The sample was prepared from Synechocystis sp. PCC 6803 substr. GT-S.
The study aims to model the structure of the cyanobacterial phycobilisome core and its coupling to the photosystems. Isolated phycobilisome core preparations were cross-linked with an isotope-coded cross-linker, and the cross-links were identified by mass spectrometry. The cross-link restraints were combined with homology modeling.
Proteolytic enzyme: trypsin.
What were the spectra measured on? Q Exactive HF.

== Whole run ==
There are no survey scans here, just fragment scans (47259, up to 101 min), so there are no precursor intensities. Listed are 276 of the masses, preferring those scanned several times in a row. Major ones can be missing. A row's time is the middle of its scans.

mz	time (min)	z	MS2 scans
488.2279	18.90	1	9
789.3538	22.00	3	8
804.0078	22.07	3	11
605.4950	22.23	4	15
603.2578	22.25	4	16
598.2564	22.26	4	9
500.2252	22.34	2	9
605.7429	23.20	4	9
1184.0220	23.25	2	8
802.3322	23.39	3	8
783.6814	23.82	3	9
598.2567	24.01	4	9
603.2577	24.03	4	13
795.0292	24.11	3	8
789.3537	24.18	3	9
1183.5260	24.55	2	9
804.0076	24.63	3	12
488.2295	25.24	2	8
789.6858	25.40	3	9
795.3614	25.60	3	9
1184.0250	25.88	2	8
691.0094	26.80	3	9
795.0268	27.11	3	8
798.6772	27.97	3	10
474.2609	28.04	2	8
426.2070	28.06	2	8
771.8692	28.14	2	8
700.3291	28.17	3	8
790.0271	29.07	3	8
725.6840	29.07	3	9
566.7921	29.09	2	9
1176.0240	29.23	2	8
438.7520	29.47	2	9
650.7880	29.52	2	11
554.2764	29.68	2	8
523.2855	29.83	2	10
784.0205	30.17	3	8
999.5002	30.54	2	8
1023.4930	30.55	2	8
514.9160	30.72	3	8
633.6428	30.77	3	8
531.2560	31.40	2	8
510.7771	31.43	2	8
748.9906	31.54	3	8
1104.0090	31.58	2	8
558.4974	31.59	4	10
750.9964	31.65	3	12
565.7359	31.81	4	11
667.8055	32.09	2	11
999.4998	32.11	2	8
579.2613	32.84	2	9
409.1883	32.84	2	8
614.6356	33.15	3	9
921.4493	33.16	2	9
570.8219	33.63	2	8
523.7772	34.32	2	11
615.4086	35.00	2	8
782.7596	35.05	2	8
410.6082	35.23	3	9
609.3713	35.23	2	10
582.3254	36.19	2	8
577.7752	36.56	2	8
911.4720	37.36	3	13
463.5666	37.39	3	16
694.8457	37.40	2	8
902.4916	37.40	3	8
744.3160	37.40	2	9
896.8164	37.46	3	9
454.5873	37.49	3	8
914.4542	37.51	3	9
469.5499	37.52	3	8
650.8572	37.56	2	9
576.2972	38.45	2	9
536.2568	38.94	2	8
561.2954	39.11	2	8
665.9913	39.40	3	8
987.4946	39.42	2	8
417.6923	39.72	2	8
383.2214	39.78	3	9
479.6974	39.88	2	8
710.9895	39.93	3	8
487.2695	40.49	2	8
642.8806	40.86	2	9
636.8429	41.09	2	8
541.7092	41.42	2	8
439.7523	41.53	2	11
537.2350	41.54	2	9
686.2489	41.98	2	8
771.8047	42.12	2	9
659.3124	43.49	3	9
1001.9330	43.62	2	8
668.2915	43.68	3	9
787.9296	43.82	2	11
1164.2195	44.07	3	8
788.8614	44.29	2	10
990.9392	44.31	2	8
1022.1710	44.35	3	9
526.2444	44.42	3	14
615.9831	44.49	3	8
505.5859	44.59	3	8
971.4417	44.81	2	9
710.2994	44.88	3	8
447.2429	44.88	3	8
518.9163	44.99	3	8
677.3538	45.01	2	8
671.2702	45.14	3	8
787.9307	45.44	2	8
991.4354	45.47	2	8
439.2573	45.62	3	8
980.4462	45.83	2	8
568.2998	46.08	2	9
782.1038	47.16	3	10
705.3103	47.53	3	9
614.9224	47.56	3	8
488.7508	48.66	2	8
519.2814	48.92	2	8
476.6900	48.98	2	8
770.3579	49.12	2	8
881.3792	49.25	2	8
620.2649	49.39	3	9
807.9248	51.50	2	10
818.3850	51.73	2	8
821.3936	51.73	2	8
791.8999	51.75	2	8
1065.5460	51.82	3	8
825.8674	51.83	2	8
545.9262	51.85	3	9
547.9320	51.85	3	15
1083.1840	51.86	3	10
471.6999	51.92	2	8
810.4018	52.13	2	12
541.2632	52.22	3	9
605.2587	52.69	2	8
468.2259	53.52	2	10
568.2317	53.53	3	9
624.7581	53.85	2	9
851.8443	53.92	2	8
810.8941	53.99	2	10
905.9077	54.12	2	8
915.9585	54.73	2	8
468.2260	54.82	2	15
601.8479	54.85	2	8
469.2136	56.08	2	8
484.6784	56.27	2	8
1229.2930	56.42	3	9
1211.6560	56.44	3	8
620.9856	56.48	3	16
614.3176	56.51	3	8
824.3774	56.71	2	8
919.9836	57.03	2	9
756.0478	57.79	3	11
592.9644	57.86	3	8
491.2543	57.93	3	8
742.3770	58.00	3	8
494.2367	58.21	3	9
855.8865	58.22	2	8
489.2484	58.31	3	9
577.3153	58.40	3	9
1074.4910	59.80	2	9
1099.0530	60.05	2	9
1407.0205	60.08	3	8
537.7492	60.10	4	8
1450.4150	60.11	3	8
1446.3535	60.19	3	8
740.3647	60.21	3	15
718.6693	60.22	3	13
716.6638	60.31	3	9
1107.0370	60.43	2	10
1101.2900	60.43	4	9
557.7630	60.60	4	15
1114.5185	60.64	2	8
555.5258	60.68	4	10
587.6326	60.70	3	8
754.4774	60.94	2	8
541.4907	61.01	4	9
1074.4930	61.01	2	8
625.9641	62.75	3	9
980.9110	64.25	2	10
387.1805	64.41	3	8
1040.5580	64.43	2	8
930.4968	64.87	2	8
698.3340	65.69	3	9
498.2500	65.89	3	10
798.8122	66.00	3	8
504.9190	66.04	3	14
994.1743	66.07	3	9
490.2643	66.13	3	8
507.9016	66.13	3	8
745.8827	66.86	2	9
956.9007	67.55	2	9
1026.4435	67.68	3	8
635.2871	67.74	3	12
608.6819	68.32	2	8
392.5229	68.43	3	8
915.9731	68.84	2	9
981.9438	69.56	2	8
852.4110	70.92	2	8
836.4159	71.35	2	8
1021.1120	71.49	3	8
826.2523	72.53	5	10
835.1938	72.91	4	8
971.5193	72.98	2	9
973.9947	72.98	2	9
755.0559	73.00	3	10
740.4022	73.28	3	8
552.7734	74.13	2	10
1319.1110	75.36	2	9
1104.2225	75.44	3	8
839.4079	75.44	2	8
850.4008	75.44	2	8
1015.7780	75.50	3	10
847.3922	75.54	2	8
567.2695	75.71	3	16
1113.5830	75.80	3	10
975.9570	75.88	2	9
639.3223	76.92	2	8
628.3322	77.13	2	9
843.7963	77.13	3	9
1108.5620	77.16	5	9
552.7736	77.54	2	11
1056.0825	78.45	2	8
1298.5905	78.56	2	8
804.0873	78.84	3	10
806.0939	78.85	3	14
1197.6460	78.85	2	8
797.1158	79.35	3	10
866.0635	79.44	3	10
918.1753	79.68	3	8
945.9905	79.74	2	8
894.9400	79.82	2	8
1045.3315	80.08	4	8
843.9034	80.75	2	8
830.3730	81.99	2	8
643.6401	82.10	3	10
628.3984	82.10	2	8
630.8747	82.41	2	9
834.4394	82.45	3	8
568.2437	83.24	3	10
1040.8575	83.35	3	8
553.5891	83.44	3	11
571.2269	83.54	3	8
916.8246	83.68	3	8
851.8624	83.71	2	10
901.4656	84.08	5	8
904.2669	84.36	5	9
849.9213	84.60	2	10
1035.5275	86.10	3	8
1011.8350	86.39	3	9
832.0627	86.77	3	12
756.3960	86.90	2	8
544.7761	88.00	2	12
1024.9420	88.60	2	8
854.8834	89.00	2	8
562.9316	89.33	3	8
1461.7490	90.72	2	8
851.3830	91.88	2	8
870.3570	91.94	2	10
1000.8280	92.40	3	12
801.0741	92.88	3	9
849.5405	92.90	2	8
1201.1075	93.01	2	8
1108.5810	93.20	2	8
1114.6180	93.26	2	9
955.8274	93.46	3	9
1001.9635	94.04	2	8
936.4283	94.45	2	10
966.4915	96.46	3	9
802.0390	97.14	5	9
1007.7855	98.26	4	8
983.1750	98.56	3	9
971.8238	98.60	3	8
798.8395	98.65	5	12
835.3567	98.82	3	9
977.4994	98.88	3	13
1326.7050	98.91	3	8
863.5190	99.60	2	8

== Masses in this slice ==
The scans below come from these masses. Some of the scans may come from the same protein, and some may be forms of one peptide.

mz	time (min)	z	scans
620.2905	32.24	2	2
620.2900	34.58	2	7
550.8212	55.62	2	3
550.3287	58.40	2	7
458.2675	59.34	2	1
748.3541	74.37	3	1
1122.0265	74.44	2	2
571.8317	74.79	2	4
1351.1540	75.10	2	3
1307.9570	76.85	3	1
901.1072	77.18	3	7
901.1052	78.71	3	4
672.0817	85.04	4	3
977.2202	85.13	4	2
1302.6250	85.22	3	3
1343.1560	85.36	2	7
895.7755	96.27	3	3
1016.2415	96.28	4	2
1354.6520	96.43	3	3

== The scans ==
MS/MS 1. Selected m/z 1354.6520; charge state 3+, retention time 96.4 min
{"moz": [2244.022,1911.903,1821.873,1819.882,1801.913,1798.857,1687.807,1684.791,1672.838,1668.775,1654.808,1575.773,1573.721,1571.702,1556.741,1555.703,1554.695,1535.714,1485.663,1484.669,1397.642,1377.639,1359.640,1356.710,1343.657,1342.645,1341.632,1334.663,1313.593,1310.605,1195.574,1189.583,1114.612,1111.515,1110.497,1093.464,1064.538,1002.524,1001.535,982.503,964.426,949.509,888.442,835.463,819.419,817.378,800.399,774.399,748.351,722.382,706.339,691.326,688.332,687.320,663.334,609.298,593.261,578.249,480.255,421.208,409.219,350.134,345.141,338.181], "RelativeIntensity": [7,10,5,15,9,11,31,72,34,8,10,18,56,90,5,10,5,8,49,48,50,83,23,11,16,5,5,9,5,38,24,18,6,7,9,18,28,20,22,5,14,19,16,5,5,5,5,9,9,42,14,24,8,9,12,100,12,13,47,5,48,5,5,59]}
Sequences that fit:
1. RVEGYEIGSEEKPVVFTTENILSSSDMDNLIEAAYR	very likely, 90%
Peak annotations: y2+ = 338.181, y3+ = 409.219, y4+ = 480.255, y5+ = 609.298, y6+ = 722.382, y7+ = 835.463, y8+ = 949.509, y9+ = 1064.538, y10+ = 1195.574, y11+ = 1310.605, y12+ = 1397.642, y13+ = 1484.669, y14+ = 1571.702, y15+ = 1684.791, y17+ = 1911.903, b15+ = 1672.838, b21++ = 1189.583, y14-NH3+ = 1554.695, b12-H2O+ = 1359.640, b14-NH3+ = 1556.741, b16-H2O+ = 1801.913, int TEN = 345.141, int EGY = 350.134, y13+ isotope = 1485.663

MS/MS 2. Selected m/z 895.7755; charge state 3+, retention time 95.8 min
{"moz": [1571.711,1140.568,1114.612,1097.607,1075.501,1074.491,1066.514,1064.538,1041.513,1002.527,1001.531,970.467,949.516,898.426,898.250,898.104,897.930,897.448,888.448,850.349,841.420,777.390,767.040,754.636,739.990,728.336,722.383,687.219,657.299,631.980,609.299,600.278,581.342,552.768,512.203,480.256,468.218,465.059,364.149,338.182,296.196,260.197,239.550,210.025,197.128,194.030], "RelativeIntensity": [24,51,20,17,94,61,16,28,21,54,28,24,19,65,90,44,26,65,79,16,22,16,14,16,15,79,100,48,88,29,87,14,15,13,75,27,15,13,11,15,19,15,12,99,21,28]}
Compared with scan 1, this peptide measures about 1376.63 Da lighter. Recurring here: scan 1's y2+, y4+, y5+, y6+, y8+, y9+ and y14+.
Sequences that fit:
1. PVVFTTENILSSSDMDNLIEAAYR	very likely, 90%
Peak annotations: y2+ = 338.182, y4+ = 480.256, y5+ = 609.299, y6+ = 722.383, y8+ = 949.516, y9+ = 1064.538, y14+ = 1571.711, b2+ = 197.128, b3+ = 296.196, b8+ = 888.448, b9+ = 1001.531, b10+ = 1114.612

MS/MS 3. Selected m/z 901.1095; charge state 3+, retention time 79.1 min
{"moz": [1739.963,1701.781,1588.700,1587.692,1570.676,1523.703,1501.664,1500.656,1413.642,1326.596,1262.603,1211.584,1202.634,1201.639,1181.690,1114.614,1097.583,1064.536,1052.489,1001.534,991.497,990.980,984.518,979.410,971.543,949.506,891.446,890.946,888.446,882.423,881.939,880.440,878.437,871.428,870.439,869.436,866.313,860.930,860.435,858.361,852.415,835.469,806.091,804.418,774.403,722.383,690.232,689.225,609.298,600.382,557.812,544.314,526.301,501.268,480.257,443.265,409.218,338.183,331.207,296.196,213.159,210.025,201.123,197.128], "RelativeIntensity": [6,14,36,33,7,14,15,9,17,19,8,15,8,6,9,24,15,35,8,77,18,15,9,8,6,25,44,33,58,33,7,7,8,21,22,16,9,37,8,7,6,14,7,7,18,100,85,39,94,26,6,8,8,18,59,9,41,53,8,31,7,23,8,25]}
Compared with scan 2, the neutral mass is about 16.00 Da heavier. Recurring here: that scan's b9+, b10+, y2+, y4+, y5+, y6+, y8+ and y9+. Shifted by that mass: that scan's y14+ to 1587.692.
Sequences that fit:
1. PVVFTTENILSSSDM[Oxidation]DNLIEAAYR	near certain, 99%
Peak annotations: y2+ = 338.183, y3+ = 409.218, y4+ = 480.257, y5+ = 609.298, y6+ = 722.383, y7+ = 835.469, y8+ = 949.506, y9+ = 1064.536, y10+ = 1211.584, y11+ = 1326.596, y12+ = 1413.642, y13+ = 1500.656, y14+ = 1587.692, b2+ = 197.128, b3+ = 296.196, b4+ = 443.265, b5+ = 544.314, b7+ = 774.403, b8+ = 888.446, b9+ = 1001.534, b10+ = 1114.614, b11+ = 1201.639, y11-CH4SO+ = 1262.603, y14-CH4SO+ = 1523.703, y14-NH3+ = 1570.676, b5-H2O+ = 526.301, b8-H2O+ = 870.439, b8-NH3+ = 871.428, b10-NH3+ = 1097.583, int LS = 201.123, b11+ isotope = 1202.634, y13+ isotope = 1501.664, y14+ isotope = 1588.700

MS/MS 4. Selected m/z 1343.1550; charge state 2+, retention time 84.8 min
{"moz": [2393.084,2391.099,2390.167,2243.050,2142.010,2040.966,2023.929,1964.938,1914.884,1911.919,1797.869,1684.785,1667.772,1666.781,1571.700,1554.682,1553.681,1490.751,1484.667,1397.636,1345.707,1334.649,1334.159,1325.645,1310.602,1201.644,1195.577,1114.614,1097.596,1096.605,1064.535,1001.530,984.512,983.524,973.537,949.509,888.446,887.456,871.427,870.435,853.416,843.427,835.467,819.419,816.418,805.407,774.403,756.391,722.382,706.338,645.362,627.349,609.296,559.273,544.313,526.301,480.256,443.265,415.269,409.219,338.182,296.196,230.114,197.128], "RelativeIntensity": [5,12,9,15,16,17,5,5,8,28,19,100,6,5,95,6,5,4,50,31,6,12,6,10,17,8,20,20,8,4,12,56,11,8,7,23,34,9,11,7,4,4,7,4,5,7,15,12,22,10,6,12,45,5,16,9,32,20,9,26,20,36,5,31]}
The same neutral mass as scan 2, in a different charge state, but 11 min earlier. The peaks in common include scan 2's b10+, y2+, y4+, y5+, y6+, y8+, y9+ and y14+.
Sequences that fit:
1. PVVFTTENILSSSDMDNLIEAAYR	near certain, 99%
Peak annotations: y2+ = 338.182, y3+ = 409.219, y4+ = 480.256, y5+ = 609.296, y6+ = 722.382, y7+ = 835.467, y8+ = 949.509, y9+ = 1064.535, y10+ = 1195.577, y11+ = 1310.602, y12+ = 1397.636, y13+ = 1484.667, y14+ = 1571.700, y15+ = 1684.785, y16+ = 1797.869, y17+ = 1911.919, y18+ = 2040.966, y19+ = 2142.010, y20+ = 2243.050, b2+ = 197.128, b3+ = 296.196, b4+ = 443.265, b5+ = 544.313, b6+ = 645.362, b7+ = 774.403, b8+ = 888.446, b9+ = 1001.530, b10+ = 1114.614, b11+ = 1201.644, y14-H2O+ = 1553.681, y14-NH3+ = 1554.682, y15-H2O+ = 1666.781, y15-NH3+ = 1667.772, y18-NH3+ = 2023.929, b5-H2O+ = 526.301, b6-H2O+ = 627.349, b7-H2O+ = 756.391, b8-H2O+ = 870.435, b8-NH3+ = 871.427, b9-H2O+ = 983.524, b9-NH3+ = 984.512, b10-H2O+ = 1096.605, b10-NH3+ = 1097.596, a4+ = 415.269, a9+ = 973.537, parent-H2O++ = 1334.159, parent-NH3++ = 1334.649

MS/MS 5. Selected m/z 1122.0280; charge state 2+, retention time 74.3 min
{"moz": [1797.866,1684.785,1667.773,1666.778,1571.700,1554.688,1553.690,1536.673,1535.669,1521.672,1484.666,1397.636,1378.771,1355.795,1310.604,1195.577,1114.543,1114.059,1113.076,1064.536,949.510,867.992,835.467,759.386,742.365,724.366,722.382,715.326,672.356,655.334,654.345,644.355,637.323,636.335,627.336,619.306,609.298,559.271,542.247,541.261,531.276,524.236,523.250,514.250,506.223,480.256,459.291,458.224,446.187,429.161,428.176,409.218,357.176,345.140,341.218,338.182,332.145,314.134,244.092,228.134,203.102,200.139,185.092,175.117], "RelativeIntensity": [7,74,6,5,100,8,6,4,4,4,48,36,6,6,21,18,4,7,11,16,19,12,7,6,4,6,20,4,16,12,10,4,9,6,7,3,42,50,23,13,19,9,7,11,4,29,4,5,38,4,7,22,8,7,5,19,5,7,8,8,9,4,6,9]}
Relative to scan 4, the neutral mass is about 442.25 Da lighter. Shared peaks include that scan's y9+, y10+, y11+, y12+, y13+, y14+, y15+ and y16+. Shifted by that mass: scan 4's b6+ to 203.102 (b2+ here), b7+ to 332.145 (b3+ here), b8+ to 446.187 (b4+ here), b9+ to 559.271 (b5+ here), b10+ to 672.356 (b6+ here).
Sequences that fit:
1. TTENILSSSDMDNLIEAAYR	near certain, 99%
Peak annotations: y1+ = 175.117, y2+ = 338.182, y3+ = 409.218, y4+ = 480.256, y5+ = 609.298, y6+ = 722.382, y7+ = 835.467, y8+ = 949.510, y9+ = 1064.536, y10+ = 1195.577, y11+ = 1310.604, y12+ = 1397.636, y13+ = 1484.666, y14+ = 1571.700, y15+ = 1684.785, y16+ = 1797.866, b2+ = 203.102, b3+ = 332.145, b4+ = 446.187, b5+ = 559.271, b6+ = 672.356, b7+ = 759.386, b14+ = 1521.672, y14-H2O+ = 1553.690, y15-H2O+ = 1666.778, b2-H2O+ = 185.092, b3-H2O+ = 314.134, b4-H2O+ = 428.176, b4-NH3+ = 429.161, b5-H2O+ = 541.261, b5-NH3+ = 542.247, b6-H2O+ = 654.345, b6-NH3+ = 655.334, b7-NH3+ = 742.365, a5+ = 531.276, int NI-CO = 200.139, int NI = 228.134, int EN = 244.092, int NIL = 341.218, int TEN = 345.140, int ENI = 357.176, int TENI = 458.224, y14-H2O+ isotope = 1554.688, y15-H2O+ isotope = 1667.773

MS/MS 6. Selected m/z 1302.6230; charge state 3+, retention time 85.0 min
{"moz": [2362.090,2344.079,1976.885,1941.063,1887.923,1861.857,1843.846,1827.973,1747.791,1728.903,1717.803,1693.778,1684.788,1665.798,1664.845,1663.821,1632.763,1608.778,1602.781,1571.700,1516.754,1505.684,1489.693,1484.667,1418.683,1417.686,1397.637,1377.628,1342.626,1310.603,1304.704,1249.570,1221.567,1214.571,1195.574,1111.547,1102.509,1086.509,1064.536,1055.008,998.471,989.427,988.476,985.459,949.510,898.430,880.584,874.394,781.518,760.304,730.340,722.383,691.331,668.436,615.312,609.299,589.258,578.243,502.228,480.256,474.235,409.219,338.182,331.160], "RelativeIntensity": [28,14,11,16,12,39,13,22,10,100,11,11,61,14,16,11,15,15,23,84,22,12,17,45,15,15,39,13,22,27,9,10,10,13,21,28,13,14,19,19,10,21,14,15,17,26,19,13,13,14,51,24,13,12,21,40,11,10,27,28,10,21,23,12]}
Compared with scan 1, this peptide measures about 156.09 Da lighter. The peaks in common include that scan's y8+, y9+, y10+, y11+, y12+, y13+, y14+ and y15+. Moved by the same mass, divided by the ion's charge: that scan's b15+ to 1516.754 (b14+ here), b21++ to 1111.547 (b20++ here).
Sequences that fit:
1. VEGYEIGSEEKPVVFTTENILSSSDMDNLIEAAYR	near certain, 99%
Peak annotations: y2+ = 338.182, y3+ = 409.219, y4+ = 480.256, y5+ = 609.299, y6+ = 722.383, y8+ = 949.510, y9+ = 1064.536, y10+ = 1195.574, y11+ = 1310.603, y12+ = 1397.637, y13+ = 1484.667, y14+ = 1571.700, y15+ = 1684.788, b5+ = 578.243, b6+ = 691.331, b11+ = 1221.567, b13+ = 1417.686, b14+ = 1516.754, b15+ = 1663.821, b19++ = 1055.008, b20++ = 1111.547, b7-H2O+ = 730.340, b13+ isotope = 1418.683

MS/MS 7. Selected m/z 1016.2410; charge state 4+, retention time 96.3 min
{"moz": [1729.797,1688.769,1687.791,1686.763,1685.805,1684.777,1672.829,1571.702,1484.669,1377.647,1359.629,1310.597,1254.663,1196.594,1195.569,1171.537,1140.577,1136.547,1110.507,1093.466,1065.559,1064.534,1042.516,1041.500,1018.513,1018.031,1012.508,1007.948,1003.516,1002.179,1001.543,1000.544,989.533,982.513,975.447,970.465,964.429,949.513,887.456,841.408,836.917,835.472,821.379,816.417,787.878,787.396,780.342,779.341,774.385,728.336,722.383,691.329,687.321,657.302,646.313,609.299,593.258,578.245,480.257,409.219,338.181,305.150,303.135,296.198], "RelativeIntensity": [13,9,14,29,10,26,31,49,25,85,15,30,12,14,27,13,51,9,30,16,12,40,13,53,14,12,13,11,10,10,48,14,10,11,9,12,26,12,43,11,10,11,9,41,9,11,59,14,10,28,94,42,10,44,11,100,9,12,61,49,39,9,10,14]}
Same neutral mass as scan 1, in a different charge state and at about the same time. Recurring here: that scan's y7+, y8+, y9+, y10+, y11+, y13+, y14+ and y15+.
Sequences that fit:
1. RVEGYEIGSEEKPVVFTTENILSSSDMDNLIEAAYR	very likely, 90%
Peak annotations: y2+ = 338.181, y3+ = 409.219, y4+ = 480.257, y5+ = 609.299, y5++ = 305.150, y6+ = 722.383, y7+ = 835.472, y8+ = 949.513, y9+ = 1064.534, y10+ = 1195.569, y11+ = 1310.597, y13+ = 1484.669, y14+ = 1571.702, y15+ = 1684.777, b12+ = 1377.647, b14++ = 787.396, b15+ = 1672.829, b15++ = 836.917, b12-H2O+ = 1359.629, int PVV = 296.198

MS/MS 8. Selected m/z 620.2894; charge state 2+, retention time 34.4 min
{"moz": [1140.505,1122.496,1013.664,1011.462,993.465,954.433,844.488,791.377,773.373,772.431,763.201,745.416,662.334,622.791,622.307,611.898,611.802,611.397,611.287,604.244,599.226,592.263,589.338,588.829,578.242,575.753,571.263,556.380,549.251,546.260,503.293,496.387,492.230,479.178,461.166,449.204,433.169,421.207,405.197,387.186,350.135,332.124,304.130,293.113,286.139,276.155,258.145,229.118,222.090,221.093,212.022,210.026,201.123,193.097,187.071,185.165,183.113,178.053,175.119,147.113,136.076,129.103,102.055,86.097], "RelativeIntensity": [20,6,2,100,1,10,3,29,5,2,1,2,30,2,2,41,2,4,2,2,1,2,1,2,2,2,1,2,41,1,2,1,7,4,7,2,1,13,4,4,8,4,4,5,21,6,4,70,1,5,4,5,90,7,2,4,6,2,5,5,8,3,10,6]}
Sequences that fit:
1. VEGYEIGSEEK	near certain, 99%
Peak annotations: y1+ = 147.113, y2+ = 276.155, y3+ = 405.197, y4+ = 492.230, y5+ = 549.251, y6+ = 662.334, y7+ = 791.377, y8+ = 954.433, y9+ = 1011.462, y10+ = 1140.505, b2+ = 229.118, b3+ = 286.139, b4+ = 449.204, b5+ = 578.242, y1-H2O+ = 129.103, y3-H2O+ = 387.186, y7-H2O+ = 773.373, y10-H2O+ = 1122.496, a2+ = 201.123, a3+ = 258.145, a4+ = 421.207, parent-H2O++ = 611.287, int EG = 187.071, int GY-CO = 193.097, int GY = 221.093, int YE = 293.113, int EGY-H2O = 332.124, int EGY = 350.135, int EGYE = 479.178, imm(L/I) = 86.097, imm(E) = 102.055, imm(Y) = 136.076

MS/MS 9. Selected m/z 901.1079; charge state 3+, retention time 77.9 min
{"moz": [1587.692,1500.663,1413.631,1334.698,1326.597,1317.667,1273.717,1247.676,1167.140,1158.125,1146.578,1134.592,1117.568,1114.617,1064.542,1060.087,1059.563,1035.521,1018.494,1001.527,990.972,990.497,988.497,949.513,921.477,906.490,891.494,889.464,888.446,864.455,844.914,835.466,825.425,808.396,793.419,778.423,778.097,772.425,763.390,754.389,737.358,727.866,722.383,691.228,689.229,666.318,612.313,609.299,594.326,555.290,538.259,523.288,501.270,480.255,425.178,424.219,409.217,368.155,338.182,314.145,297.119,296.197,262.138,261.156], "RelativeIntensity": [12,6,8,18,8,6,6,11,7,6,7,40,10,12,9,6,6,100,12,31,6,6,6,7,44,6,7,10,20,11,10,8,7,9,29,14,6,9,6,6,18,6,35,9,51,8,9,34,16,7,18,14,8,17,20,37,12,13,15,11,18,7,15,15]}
Same precursor as scan 3. Shared peaks include that scan's y6+, y7+, y8+, y9+, y11+, y12+, y13+ and y14+.
Sequences that fit:
1. PVVFTTENILSSSDM[Oxidation]DNLIEAAYR	near certain, 99%
Peak annotations: y2+ = 338.182, y3+ = 409.217, y4+ = 480.255, y5+ = 609.299, y6+ = 722.383, y7+ = 835.466, y8+ = 949.513, y9+ = 1064.542, y11+ = 1326.597, y12+ = 1413.631, y13+ = 1500.663, y14+ = 1587.692, b3+ = 296.197, b8+ = 888.446, b9+ = 1001.527, b10+ = 1114.617

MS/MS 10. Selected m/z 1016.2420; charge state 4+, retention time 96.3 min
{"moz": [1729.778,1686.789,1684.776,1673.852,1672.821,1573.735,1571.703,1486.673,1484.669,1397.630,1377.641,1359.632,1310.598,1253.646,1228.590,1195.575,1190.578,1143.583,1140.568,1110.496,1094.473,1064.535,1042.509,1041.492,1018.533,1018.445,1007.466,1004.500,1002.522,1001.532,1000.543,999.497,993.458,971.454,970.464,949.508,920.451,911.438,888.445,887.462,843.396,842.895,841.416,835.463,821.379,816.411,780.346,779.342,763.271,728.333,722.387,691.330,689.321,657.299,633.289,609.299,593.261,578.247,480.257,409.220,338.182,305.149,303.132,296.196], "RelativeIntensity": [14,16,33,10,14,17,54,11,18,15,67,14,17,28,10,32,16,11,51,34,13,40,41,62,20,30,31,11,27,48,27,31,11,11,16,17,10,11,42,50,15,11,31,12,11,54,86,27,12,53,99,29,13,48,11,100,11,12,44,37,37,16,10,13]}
Same precursor as scan 7 and at about the same time. The peaks in common include that scan's y7+, y8+, y9+, y10+, y11+, y13+, y14+ and y15+.
Sequences that fit:
1. RVEGYEIGSEEKPVVFTTENILSSSDMDNLIEAAYR	very likely, 90%
Peak annotations: y2+ = 338.182, y3+ = 409.220, y4+ = 480.257, y5+ = 609.299, y5++ = 305.149, y6+ = 722.387, y7+ = 835.463, y8+ = 949.508, y9+ = 1064.535, y10+ = 1195.575, y11+ = 1310.598, y12+ = 1397.630, y13+ = 1484.669, y14+ = 1571.703, y15+ = 1684.776, y15++ = 842.895, b12+ = 1377.641, b15+ = 1672.821, b12-H2O+ = 1359.632, b18-H2O++ = 1002.522, int PVV = 296.196, y15++ isotope = 843.396

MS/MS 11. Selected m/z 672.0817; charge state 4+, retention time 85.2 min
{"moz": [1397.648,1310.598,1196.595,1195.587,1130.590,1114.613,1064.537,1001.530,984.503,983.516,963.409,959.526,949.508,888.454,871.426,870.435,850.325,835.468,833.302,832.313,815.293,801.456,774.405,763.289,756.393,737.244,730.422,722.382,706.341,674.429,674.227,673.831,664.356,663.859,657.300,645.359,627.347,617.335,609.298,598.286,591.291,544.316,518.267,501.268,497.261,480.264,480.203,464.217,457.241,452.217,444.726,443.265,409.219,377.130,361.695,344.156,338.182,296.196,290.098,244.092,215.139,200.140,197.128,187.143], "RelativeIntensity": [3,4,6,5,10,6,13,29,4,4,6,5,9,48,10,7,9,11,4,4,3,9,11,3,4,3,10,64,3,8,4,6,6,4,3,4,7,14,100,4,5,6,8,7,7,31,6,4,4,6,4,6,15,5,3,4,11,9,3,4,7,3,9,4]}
The same neutral mass as scan 4, in a different charge state and at about the same time. Shared peaks include scan 4's y3+, y5+, y6+, y7+, y8+, y9+, y10+ and y11+.
Sequences that fit:
1. PVVFTTENILSSSDMDNLIEAAYR	near certain, 99%
Peak annotations: y2+ = 338.182, y3+ = 409.219, y5+ = 609.298, y6+ = 722.382, y6++ = 361.695, y7+ = 835.468, y8+ = 949.508, y9+ = 1064.537, y10+ = 1195.587, y10++ = 598.286, y11+ = 1310.598, b2+ = 197.128, b3+ = 296.196, b4+ = 443.265, b5+ = 544.316, b6+ = 645.359, b7+ = 774.405, b9+ = 1001.530, b10+ = 1114.613, y5-H2O+ = 591.291, b6-H2O+ = 627.347, b7-H2O+ = 756.393, b8-H2O+ = 870.435, b8-NH3+ = 871.426, b9-H2O+ = 983.516, b9-NH3+ = 984.503, int EN = 244.092, int SSD = 290.098, int SSSD = 377.130, y10+ isotope = 1196.595

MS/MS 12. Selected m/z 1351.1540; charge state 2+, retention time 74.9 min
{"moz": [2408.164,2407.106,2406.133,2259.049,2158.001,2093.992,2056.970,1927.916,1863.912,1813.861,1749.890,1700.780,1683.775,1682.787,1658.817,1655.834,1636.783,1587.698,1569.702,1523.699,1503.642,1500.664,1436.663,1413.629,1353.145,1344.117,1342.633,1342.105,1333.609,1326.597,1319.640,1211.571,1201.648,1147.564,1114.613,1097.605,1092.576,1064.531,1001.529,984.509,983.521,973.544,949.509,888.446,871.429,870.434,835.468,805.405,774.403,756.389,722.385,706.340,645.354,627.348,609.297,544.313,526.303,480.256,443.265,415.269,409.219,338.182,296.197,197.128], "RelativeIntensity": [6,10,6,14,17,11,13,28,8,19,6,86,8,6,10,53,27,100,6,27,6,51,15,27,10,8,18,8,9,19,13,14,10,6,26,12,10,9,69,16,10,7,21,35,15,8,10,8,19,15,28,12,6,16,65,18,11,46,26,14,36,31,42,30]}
Same neutral mass as scan 9, in a different charge state, but 3 min earlier. Shared peaks include scan 9's y6+, y7+, y8+, y9+, y11+, y12+, y13+ and y14+.
Sequences that fit:
1. PVVFTTENILSSSDM[Oxidation]DNLIEAAYR	near certain, 99%
Peak annotations: y2+ = 338.182, y3+ = 409.219, y4+ = 480.256, y5+ = 609.297, y6+ = 722.385, y7+ = 835.468, y8+ = 949.509, y9+ = 1064.531, y10+ = 1211.571, y11+ = 1326.597, y12+ = 1413.629, y13+ = 1500.664, y14+ = 1587.698, y15+ = 1700.780, y16+ = 1813.861, y17+ = 1927.916, y19+ = 2158.001, y20+ = 2259.049, b2+ = 197.128, b3+ = 296.197, b4+ = 443.265, b5+ = 544.313, b6+ = 645.354, b7+ = 774.403, b8+ = 888.446, b9+ = 1001.529, b10+ = 1114.613, b11+ = 1201.648, y13-CH4SO+ = 1436.663, y14-CH4SO+ = 1523.699, y15-CH4SO+ = 1636.783, y17-CH4SO+ = 1863.912, y19-CH4SO+ = 2093.992, b5-H2O+ = 526.303, b6-H2O+ = 627.348, b7-H2O+ = 756.389, b8-H2O+ = 870.434, b9-H2O+ = 983.521, b9-NH3+ = 984.509, a4+ = 415.269, parent-NH3++ = 1342.633

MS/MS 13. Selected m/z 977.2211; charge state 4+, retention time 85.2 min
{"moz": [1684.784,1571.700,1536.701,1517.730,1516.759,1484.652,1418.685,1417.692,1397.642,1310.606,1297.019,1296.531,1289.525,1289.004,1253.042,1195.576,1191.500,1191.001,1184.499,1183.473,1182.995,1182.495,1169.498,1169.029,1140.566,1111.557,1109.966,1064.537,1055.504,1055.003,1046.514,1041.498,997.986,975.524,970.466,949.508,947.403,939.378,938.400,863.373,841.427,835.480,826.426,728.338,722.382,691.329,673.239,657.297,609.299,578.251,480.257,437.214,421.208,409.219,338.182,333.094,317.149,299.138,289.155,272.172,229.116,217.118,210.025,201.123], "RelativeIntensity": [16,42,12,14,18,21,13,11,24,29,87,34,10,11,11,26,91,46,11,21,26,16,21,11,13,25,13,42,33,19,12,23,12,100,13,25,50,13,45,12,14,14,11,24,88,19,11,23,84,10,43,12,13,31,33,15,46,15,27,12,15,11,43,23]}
The same neutral mass as scan 6, in a different charge state and at about the same time. The peaks in common include that scan's y6+, y8+, y9+, y10+, y11+, y12+, y14+ and y15+.
Sequences that fit:
1. VEGYEIGSEEKPVVFTTENILSSSDMDNLIEAAYR	near certain, 99%
Peak annotations: y2+ = 338.182, y3+ = 409.219, y4+ = 480.257, y5+ = 609.299, y6+ = 722.382, y8+ = 949.508, y9+ = 1064.537, y10+ = 1195.576, y11+ = 1310.606, y12+ = 1397.642, y14+ = 1571.700, y15+ = 1684.784, b2+ = 229.116, b5+ = 578.251, b6+ = 691.329, b13+ = 1417.692, b14+ = 1516.759, b18++ = 997.986, b19++ = 1055.003, b20++ = 1111.557, a2+ = 201.123, b19++ isotope = 1055.504, b13+ isotope = 1418.685

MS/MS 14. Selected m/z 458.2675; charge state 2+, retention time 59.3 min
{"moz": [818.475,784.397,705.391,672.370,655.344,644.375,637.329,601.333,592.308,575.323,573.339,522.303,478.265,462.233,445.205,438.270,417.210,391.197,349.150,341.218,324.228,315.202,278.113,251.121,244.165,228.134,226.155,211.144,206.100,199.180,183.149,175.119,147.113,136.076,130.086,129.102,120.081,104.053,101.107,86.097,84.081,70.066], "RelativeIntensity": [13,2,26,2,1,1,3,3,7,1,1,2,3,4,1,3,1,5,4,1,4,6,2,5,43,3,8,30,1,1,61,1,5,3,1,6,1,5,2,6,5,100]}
Sequences that fit:
1. PLLNYAPK	near certain, 99%
Peak annotations: y1+ = 147.113, y2+ = 244.165, y3+ = 315.202, y4+ = 478.265, y5+ = 592.308, y6+ = 705.391, y7+ = 818.475, b2+ = 211.144, b3+ = 324.228, b4+ = 438.270, b5+ = 601.333, b6+ = 672.370, y1-H2O+ = 129.102, y1-NH3+ = 130.086, y2-H2O+ = 226.155, b6-NH3+ = 655.344, a2+ = 183.149, a5+ = 573.339, a6+ = 644.375, int LN = 228.134, int NY = 278.113, int LLN = 341.218, int NYA = 349.150, int LNY = 391.197, int LNYA = 462.233, imm(P) = 70.066, imm(K-NH3) = 84.081, imm(L/I) = 86.097, imm(K) = 101.107, imm(Y) = 136.076

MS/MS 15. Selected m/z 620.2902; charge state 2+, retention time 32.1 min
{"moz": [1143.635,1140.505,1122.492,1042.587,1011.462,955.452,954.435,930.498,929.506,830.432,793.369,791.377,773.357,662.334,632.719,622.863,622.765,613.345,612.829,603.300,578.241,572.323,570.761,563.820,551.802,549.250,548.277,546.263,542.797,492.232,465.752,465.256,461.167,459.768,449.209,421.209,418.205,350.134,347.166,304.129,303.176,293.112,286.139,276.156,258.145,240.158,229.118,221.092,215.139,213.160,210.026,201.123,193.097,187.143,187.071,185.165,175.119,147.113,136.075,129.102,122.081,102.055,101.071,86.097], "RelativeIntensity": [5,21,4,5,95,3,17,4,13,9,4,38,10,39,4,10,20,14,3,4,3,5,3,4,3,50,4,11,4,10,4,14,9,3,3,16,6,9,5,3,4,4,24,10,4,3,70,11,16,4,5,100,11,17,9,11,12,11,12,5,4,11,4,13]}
The same precursor as scan 8, but 2 min earlier. The peaks in common include scan 8's y2+, y4+, y5+, y6+, y7+, y8+, y9+ and y10+.
Sequences that fit:
1. VEGYEIGSEEK	near certain, 99%
Peak annotations: y1+ = 147.113, y2+ = 276.156, y4+ = 492.232, y5+ = 549.250, y6+ = 662.334, y7+ = 791.377, y8+ = 954.435, y9+ = 1011.462, y10+ = 1140.505, y10++ = 570.761, b2+ = 229.118, b3+ = 286.139, b5+ = 578.241, y1-H2O+ = 129.102, y10-H2O+ = 1122.492, a2+ = 201.123, a3+ = 258.145, int EG = 187.071, int GY-CO = 193.097, int GY = 221.092, int YE = 293.112, int EGY = 350.134, imm(L/I) = 86.097, imm(E) = 102.055, imm(Y) = 136.075

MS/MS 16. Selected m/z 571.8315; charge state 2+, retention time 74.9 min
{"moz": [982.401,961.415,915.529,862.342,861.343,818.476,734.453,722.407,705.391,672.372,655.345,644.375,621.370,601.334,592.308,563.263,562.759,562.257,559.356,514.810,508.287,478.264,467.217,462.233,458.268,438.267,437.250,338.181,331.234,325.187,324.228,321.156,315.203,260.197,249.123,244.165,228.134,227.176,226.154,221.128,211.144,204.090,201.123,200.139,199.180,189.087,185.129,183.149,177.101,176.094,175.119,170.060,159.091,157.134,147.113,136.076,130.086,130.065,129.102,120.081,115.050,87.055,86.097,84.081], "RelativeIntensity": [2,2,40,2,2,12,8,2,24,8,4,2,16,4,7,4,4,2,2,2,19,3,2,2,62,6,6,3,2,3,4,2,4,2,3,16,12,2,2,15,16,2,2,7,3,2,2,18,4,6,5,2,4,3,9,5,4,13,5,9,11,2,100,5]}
Against scan 14, this peptide measures about 227.13 Da heavier. The peaks in common include scan 14's y1+, y2+, y3+, y4+, y5+, y6+ and y7+. Moved by the same mass: scan 14's b2+ to 438.267 (b4+ here).
Sequences that fit:
1. [Carbamyl]-ALPLLNYAPK	very likely, 85%
Peak annotations: y1+ = 147.113, y2+ = 244.165, y3+ = 315.203, y4+ = 478.264, y5+ = 592.308, y6+ = 705.391, y7+ = 818.476, y8+ = 915.529, y8++ = 458.268, y9++ = 514.810, b1+ = 115.050, b2+ = 228.134, b3+ = 325.187, b4+ = 438.267, y1-H2O+ = 129.102, y1-NH3+ = 130.086, y2-H2O+ = 226.154, a1+ = 87.055, a2+ = 200.139, int LP-CO = 183.149, int LL-CO = 199.180, int LP = 211.144, int LL = 227.176, int LPL = 324.228, int LNYA = 462.233, int PLLNY = 601.334, int PLLNYA = 672.372, imm(K-NH3) = 84.081, imm(L/I) = 86.097, imm(Y) = 136.076

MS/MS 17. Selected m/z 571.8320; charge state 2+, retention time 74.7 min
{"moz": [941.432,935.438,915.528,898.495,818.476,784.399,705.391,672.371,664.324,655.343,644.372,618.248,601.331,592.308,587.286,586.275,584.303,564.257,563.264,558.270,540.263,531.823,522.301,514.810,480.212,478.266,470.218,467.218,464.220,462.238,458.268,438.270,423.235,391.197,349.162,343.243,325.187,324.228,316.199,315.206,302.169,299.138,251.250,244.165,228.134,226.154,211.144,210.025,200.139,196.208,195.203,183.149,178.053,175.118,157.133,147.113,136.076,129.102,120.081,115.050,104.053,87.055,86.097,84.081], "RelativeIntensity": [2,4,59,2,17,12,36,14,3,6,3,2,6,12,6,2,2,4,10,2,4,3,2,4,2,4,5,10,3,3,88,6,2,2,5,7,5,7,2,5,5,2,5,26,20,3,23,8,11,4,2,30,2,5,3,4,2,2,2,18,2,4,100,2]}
Same precursor as scan 16 and at about the same time. Recurring here: that scan's y2+, y4+, y5+, y6+, y7+, y8+, y8++ and y9++.
Sequences that fit:
1. [Carbamyl]-ALPLLNYAPK	very likely, 85%
Peak annotations: y1+ = 147.113, y2+ = 244.165, y4+ = 478.266, y5+ = 592.308, y6+ = 705.391, y7+ = 818.476, y8+ = 915.528, y8++ = 458.268, y9++ = 514.810, b1+ = 115.050, b2+ = 228.134, b3+ = 325.187, b4+ = 438.270, y1-H2O+ = 129.102, y2-H2O+ = 226.154, y8-NH3+ = 898.495, a1+ = 87.055, a2+ = 200.139, int LP-CO = 183.149, int LP = 211.144, int LPL = 324.228, int LNY = 391.197, int PLLNY = 601.331, int PLLNYA = 672.371, imm(K-NH3) = 84.081, imm(L/I) = 86.097, imm(Y) = 136.076

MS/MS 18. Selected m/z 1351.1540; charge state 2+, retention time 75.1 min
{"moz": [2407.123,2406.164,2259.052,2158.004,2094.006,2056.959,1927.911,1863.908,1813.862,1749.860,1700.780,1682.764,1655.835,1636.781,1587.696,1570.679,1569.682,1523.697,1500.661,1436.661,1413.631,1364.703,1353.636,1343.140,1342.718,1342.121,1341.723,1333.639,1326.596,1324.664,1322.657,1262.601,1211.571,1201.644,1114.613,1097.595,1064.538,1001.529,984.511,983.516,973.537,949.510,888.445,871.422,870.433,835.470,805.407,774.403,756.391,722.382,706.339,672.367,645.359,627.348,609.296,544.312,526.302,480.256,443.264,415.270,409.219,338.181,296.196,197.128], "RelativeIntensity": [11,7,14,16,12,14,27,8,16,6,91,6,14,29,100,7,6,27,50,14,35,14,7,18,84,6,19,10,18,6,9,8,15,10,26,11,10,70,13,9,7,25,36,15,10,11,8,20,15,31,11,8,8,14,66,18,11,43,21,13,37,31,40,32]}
Same precursor as scan 12 and at about the same time. The peaks in common include that scan's y12+, y13+, y14+, y15+, y16+, y17+, y19+ and y20+.
Sequences that fit:
1. PVVFTTENILSSSDM[Oxidation]DNLIEAAYR	near certain, 99%
Peak annotations: y2+ = 338.181, y3+ = 409.219, y4+ = 480.256, y5+ = 609.296, y6+ = 722.382, y7+ = 835.470, y8+ = 949.510, y9+ = 1064.538, y10+ = 1211.571, y11+ = 1326.596, y12+ = 1413.631, y13+ = 1500.661, y14+ = 1587.696, y15+ = 1700.780, y16+ = 1813.862, y17+ = 1927.911, y18+ = 2056.959, y19+ = 2158.004, y20+ = 2259.052, b2+ = 197.128, b3+ = 296.196, b4+ = 443.264, b5+ = 544.312, b6+ = 645.359, b7+ = 774.403, b8+ = 888.445, b9+ = 1001.529, b10+ = 1114.613, b11+ = 1201.644, y11-CH4SO+ = 1262.601, y13-CH4SO+ = 1436.661, y14-CH4SO+ = 1523.697, y14-H2O+ = 1569.682, y14-NH3+ = 1570.679, y15-CH4SO+ = 1636.781, y15-H2O+ = 1682.764, y16-CH4SO+ = 1749.860, y17-CH4SO+ = 1863.908, y19-CH4SO+ = 2094.006, b5-H2O+ = 526.302, b6-H2O+ = 627.348, b7-H2O+ = 756.391, b8-H2O+ = 870.433, b8-NH3+ = 871.422, b9-H2O+ = 983.516, b9-NH3+ = 984.511, b10-NH3+ = 1097.595, a4+ = 415.270, a9+ = 973.537

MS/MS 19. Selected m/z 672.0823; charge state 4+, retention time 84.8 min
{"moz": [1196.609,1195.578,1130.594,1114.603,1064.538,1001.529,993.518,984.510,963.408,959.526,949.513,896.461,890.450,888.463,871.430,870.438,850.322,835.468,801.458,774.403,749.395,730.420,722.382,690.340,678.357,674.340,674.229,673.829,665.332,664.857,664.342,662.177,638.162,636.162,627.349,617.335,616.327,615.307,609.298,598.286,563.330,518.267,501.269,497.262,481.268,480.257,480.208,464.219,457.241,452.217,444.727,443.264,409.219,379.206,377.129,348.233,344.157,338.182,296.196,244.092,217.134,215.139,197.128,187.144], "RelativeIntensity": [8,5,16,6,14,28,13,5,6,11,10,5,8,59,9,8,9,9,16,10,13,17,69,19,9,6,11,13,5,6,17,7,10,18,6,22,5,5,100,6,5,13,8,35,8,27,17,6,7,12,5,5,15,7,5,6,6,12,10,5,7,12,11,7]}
The same precursor as scan 11 and at about the same time. Recurring here: scan 11's y3+, y5+, y6+, y7+, y8+, y9+, y10+ and y10++.
Sequences that fit:
1. PVVFTTENILSSSDMDNLIEAAYR	near certain, 99%
Peak annotations: y2+ = 338.182, y3+ = 409.219, y4+ = 480.257, y5+ = 609.298, y6+ = 722.382, y7+ = 835.468, y8+ = 949.513, y9+ = 1064.538, y10+ = 1195.578, y10++ = 598.286, b2+ = 197.128, b3+ = 296.196, b4+ = 443.264, b7+ = 774.403, b9+ = 1001.529, b10+ = 1114.603, b6-H2O+ = 627.349, b8-H2O+ = 870.438, b9-NH3+ = 984.510, int EN = 244.092, int SSSD = 377.129

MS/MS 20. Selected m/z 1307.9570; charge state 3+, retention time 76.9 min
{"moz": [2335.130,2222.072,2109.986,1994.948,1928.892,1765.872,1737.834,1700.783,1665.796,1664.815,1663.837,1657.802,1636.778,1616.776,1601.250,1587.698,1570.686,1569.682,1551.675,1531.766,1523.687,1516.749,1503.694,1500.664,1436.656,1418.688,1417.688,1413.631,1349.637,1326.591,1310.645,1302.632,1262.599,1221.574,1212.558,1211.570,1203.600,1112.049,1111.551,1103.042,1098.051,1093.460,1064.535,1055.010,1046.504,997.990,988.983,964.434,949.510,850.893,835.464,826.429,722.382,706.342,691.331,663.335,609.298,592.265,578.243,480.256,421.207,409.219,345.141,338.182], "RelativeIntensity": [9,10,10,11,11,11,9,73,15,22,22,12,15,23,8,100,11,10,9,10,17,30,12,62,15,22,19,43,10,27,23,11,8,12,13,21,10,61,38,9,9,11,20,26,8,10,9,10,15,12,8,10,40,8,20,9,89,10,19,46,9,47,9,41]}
Relative to scan 13, the neutral mass is about 15.99 Da heavier. Shared peaks include that scan's b20++, y2+, y3+, y4+, y5+, y6+, y8+ and y9+. Moved by the same mass: that scan's y10+ to 1211.570, y11+ to 1326.591, y12+ to 1413.631, y14+ to 1587.698, y15+ to 1700.783.
Sequences that fit:
1. VEGYEIGSEEKPVVFTTENILSSSDM[Oxidation]DNLIEAAYR	near certain, 99%
Peak annotations: y2+ = 338.182, y3+ = 409.219, y4+ = 480.256, y5+ = 609.298, y6+ = 722.382, y7+ = 835.464, y8+ = 949.510, y9+ = 1064.535, y10+ = 1211.570, y11+ = 1326.591, y12+ = 1413.631, y13+ = 1500.664, y14+ = 1587.698, y15+ = 1700.783, y15++ = 850.893, y23++ = 1302.632, b5+ = 578.243, b6+ = 691.331, b9+ = 964.434, b10+ = 1093.460, b11+ = 1221.574, b13+ = 1417.688, b14+ = 1516.749, b15+ = 1663.837, b18+ = 1994.948, b18++ = 997.990, b19++ = 1055.010, b20+ = 2222.072, b20++ = 1111.551, y5-NH3+ = 592.265, y11-CH4SO+ = 1262.599, y12-CH4SO+ = 1349.637, y13-CH4SO+ = 1436.656, y14-CH4SO+ = 1523.687, y14-H2O+ = 1569.682, y14-NH3+ = 1570.686, y15-CH4SO+ = 1636.778, b18-H2O++ = 988.983, b19-NH3++ = 1046.504, b20-NH3++ = 1103.042, a6+ = 663.335, int TEN = 345.141, b20++ isotope = 1112.049, b13+ isotope = 1418.688

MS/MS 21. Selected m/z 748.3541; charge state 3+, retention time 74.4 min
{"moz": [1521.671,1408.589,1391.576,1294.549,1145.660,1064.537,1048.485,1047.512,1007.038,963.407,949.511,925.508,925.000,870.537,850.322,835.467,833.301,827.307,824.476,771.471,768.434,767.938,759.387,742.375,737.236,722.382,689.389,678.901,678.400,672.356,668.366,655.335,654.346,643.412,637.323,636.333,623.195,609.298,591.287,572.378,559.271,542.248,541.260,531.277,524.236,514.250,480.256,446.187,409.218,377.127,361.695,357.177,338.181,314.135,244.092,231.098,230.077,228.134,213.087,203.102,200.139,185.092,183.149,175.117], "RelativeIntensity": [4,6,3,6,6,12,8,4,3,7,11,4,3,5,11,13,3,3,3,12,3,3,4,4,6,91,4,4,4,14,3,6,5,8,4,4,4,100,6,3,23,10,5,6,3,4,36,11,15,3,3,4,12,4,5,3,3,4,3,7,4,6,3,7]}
The same neutral mass as scan 5, at another charge and at about the same time. The peaks in common include that scan's y2+, y3+, y4+, y5+, y6+, y7+, y8+ and y9+.
Sequences that fit:
1. TTENILSSSDMDNLIEAAYR	near certain, 99%
Peak annotations: y1+ = 175.117, y2+ = 338.181, y3+ = 409.218, y4+ = 480.256, y5+ = 609.298, y6+ = 722.382, y6++ = 361.695, y7+ = 835.467, y8+ = 949.511, y9+ = 1064.537, b2+ = 203.102, b4+ = 446.187, b5+ = 559.271, b6+ = 672.356, b7+ = 759.387, b10+ = 1048.485, b12+ = 1294.549, b13+ = 1408.589, b14+ = 1521.671, y5-H2O+ = 591.287, y9-NH3+ = 1047.512, b2-H2O+ = 185.092, b3-H2O+ = 314.135, b5-H2O+ = 541.260, b5-NH3+ = 542.248, b6-H2O+ = 654.346, b6-NH3+ = 655.335, a5+ = 531.277, int NI-CO = 200.139, int TE-H2O = 213.087, int NI = 228.134, int DN = 230.077, int TE = 231.098, int EN = 244.092, int ENI = 357.177, int SSSD = 377.127

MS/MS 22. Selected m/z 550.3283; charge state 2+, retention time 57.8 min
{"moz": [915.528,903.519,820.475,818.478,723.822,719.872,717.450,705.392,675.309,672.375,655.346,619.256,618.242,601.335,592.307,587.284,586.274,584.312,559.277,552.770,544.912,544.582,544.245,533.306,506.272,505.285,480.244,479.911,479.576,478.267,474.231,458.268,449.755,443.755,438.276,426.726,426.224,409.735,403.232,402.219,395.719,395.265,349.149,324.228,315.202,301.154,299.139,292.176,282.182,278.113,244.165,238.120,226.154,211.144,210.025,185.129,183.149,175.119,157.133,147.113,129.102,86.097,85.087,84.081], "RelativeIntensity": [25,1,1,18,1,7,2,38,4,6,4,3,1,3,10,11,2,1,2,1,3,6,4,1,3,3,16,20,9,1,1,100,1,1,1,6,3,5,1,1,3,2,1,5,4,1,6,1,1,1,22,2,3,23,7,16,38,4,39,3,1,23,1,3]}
Relative to scan 16, this peptide measures about 43.01 Da lighter. The peaks in common include that scan's y2+, y3+, y4+, y5+, y6+, y7+, y8+ and y8++. Moved by the same mass: scan 16's b2+ to 185.129, b3+ to 282.182, b4+ to 395.265.
Sequences that fit:
1. ALPLLNYAPK	near certain, 99%
Peak annotations: y1+ = 147.113, y2+ = 244.165, y3+ = 315.202, y4+ = 478.267, y5+ = 592.307, y6+ = 705.392, y7+ = 818.478, y8+ = 915.528, y8++ = 458.268, b2+ = 185.129, b3+ = 282.182, b4+ = 395.265, y1-H2O+ = 129.102, y2-H2O+ = 226.154, y8-NH3++ = 449.755, a2+ = 157.133, int LP-CO = 183.149, int LP = 211.144, int NY = 278.113, int LPL = 324.228, int NYA = 349.149, int PLLNY = 601.335, int PLLNYA = 672.375, imm(K-NH3) = 84.081, imm(L/I) = 86.097

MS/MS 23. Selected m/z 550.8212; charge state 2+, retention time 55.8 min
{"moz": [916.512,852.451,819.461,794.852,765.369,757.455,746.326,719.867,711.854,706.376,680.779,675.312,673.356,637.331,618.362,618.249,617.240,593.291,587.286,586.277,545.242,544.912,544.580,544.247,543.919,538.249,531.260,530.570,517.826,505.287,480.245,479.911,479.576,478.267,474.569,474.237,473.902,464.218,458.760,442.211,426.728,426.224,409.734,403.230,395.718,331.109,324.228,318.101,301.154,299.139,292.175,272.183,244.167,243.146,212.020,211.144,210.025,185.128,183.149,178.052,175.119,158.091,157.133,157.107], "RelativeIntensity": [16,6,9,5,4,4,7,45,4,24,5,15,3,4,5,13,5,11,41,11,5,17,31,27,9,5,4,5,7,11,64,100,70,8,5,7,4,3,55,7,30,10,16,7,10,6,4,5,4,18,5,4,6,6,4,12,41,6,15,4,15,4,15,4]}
Against scan 22, this peptide measures about 0.99 Da heavier. Recurring here: scan 22's b2+, y2+ and y4+. Moved by the same mass, divided by the ion's charge: scan 22's y5+ to 593.291, y6+ to 706.376, y7+ to 819.461, y8+ to 916.512, y8++ to 458.760.
Sequences that fit:
1. ALPLLN[Deamidated]YAPK	near certain, 99%
Peak annotations: y2+ = 244.167, y4+ = 478.267, y5+ = 593.291, y6+ = 706.376, y7+ = 819.461, y8+ = 916.512, y8++ = 458.760, b2+ = 185.128, a2+ = 157.133

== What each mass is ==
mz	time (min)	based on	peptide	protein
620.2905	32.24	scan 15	VEGYEIGSEEK	cpcG
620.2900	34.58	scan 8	VEGYEIGSEEK	cpcG
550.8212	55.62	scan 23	ALPLLN[Deamidated]YAPK	cpcG
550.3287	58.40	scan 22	ALPLLNYAPK	cpcG
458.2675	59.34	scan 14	PLLNYAPK	cpcG
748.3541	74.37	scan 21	TTENILSSSDMDNLIEAAYR	cpcG
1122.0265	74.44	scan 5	TTENILSSSDMDNLIEAAYR	cpcG
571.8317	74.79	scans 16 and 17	[Carbamyl]-ALPLLNYAPK	cpcG
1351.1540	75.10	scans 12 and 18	PVVFTTENILSSSDM[Oxidation]DNLIEAAYR	cpcG
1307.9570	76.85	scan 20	VEGYEIGSEEKPVVFTTENILSSSDM[Oxidation]DNLIEAAYR	cpcG
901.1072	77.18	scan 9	PVVFTTENILSSSDM[Oxidation]DNLIEAAYR	cpcG
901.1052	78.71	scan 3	PVVFTTENILSSSDM[Oxidation]DNLIEAAYR	cpcG
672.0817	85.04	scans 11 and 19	PVVFTTENILSSSDMDNLIEAAYR	cpcG
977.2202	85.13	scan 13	VEGYEIGSEEKPVVFTTENILSSSDMDNLIEAAYR	cpcG
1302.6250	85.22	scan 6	VEGYEIGSEEKPVVFTTENILSSSDMDNLIEAAYR	cpcG
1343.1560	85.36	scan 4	PVVFTTENILSSSDMDNLIEAAYR	cpcG
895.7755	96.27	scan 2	PVVFTTENILSSSDMDNLIEAAYR	cpcG
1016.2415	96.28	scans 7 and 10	RVEGYEIGSEEKPVVFTTENILSSSDMDNLIEAAYR	cpcG
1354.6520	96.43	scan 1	RVEGYEIGSEEKPVVFTTENILSSSDMDNLIEAAYR	cpcG

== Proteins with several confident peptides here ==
- Scans 1, 2, 3, 4, 5, 6, 7, 8, 9, 10, 11, 12, 13, 14, 15, 16, 17, 18, 19, 20, 21, 22 and 23: 7 peptides of Phycobilisome rod-core linker polypeptide CpcG (cpcG, P73093). These scans cover residues 2-11 and 16-51 of its 249 residues.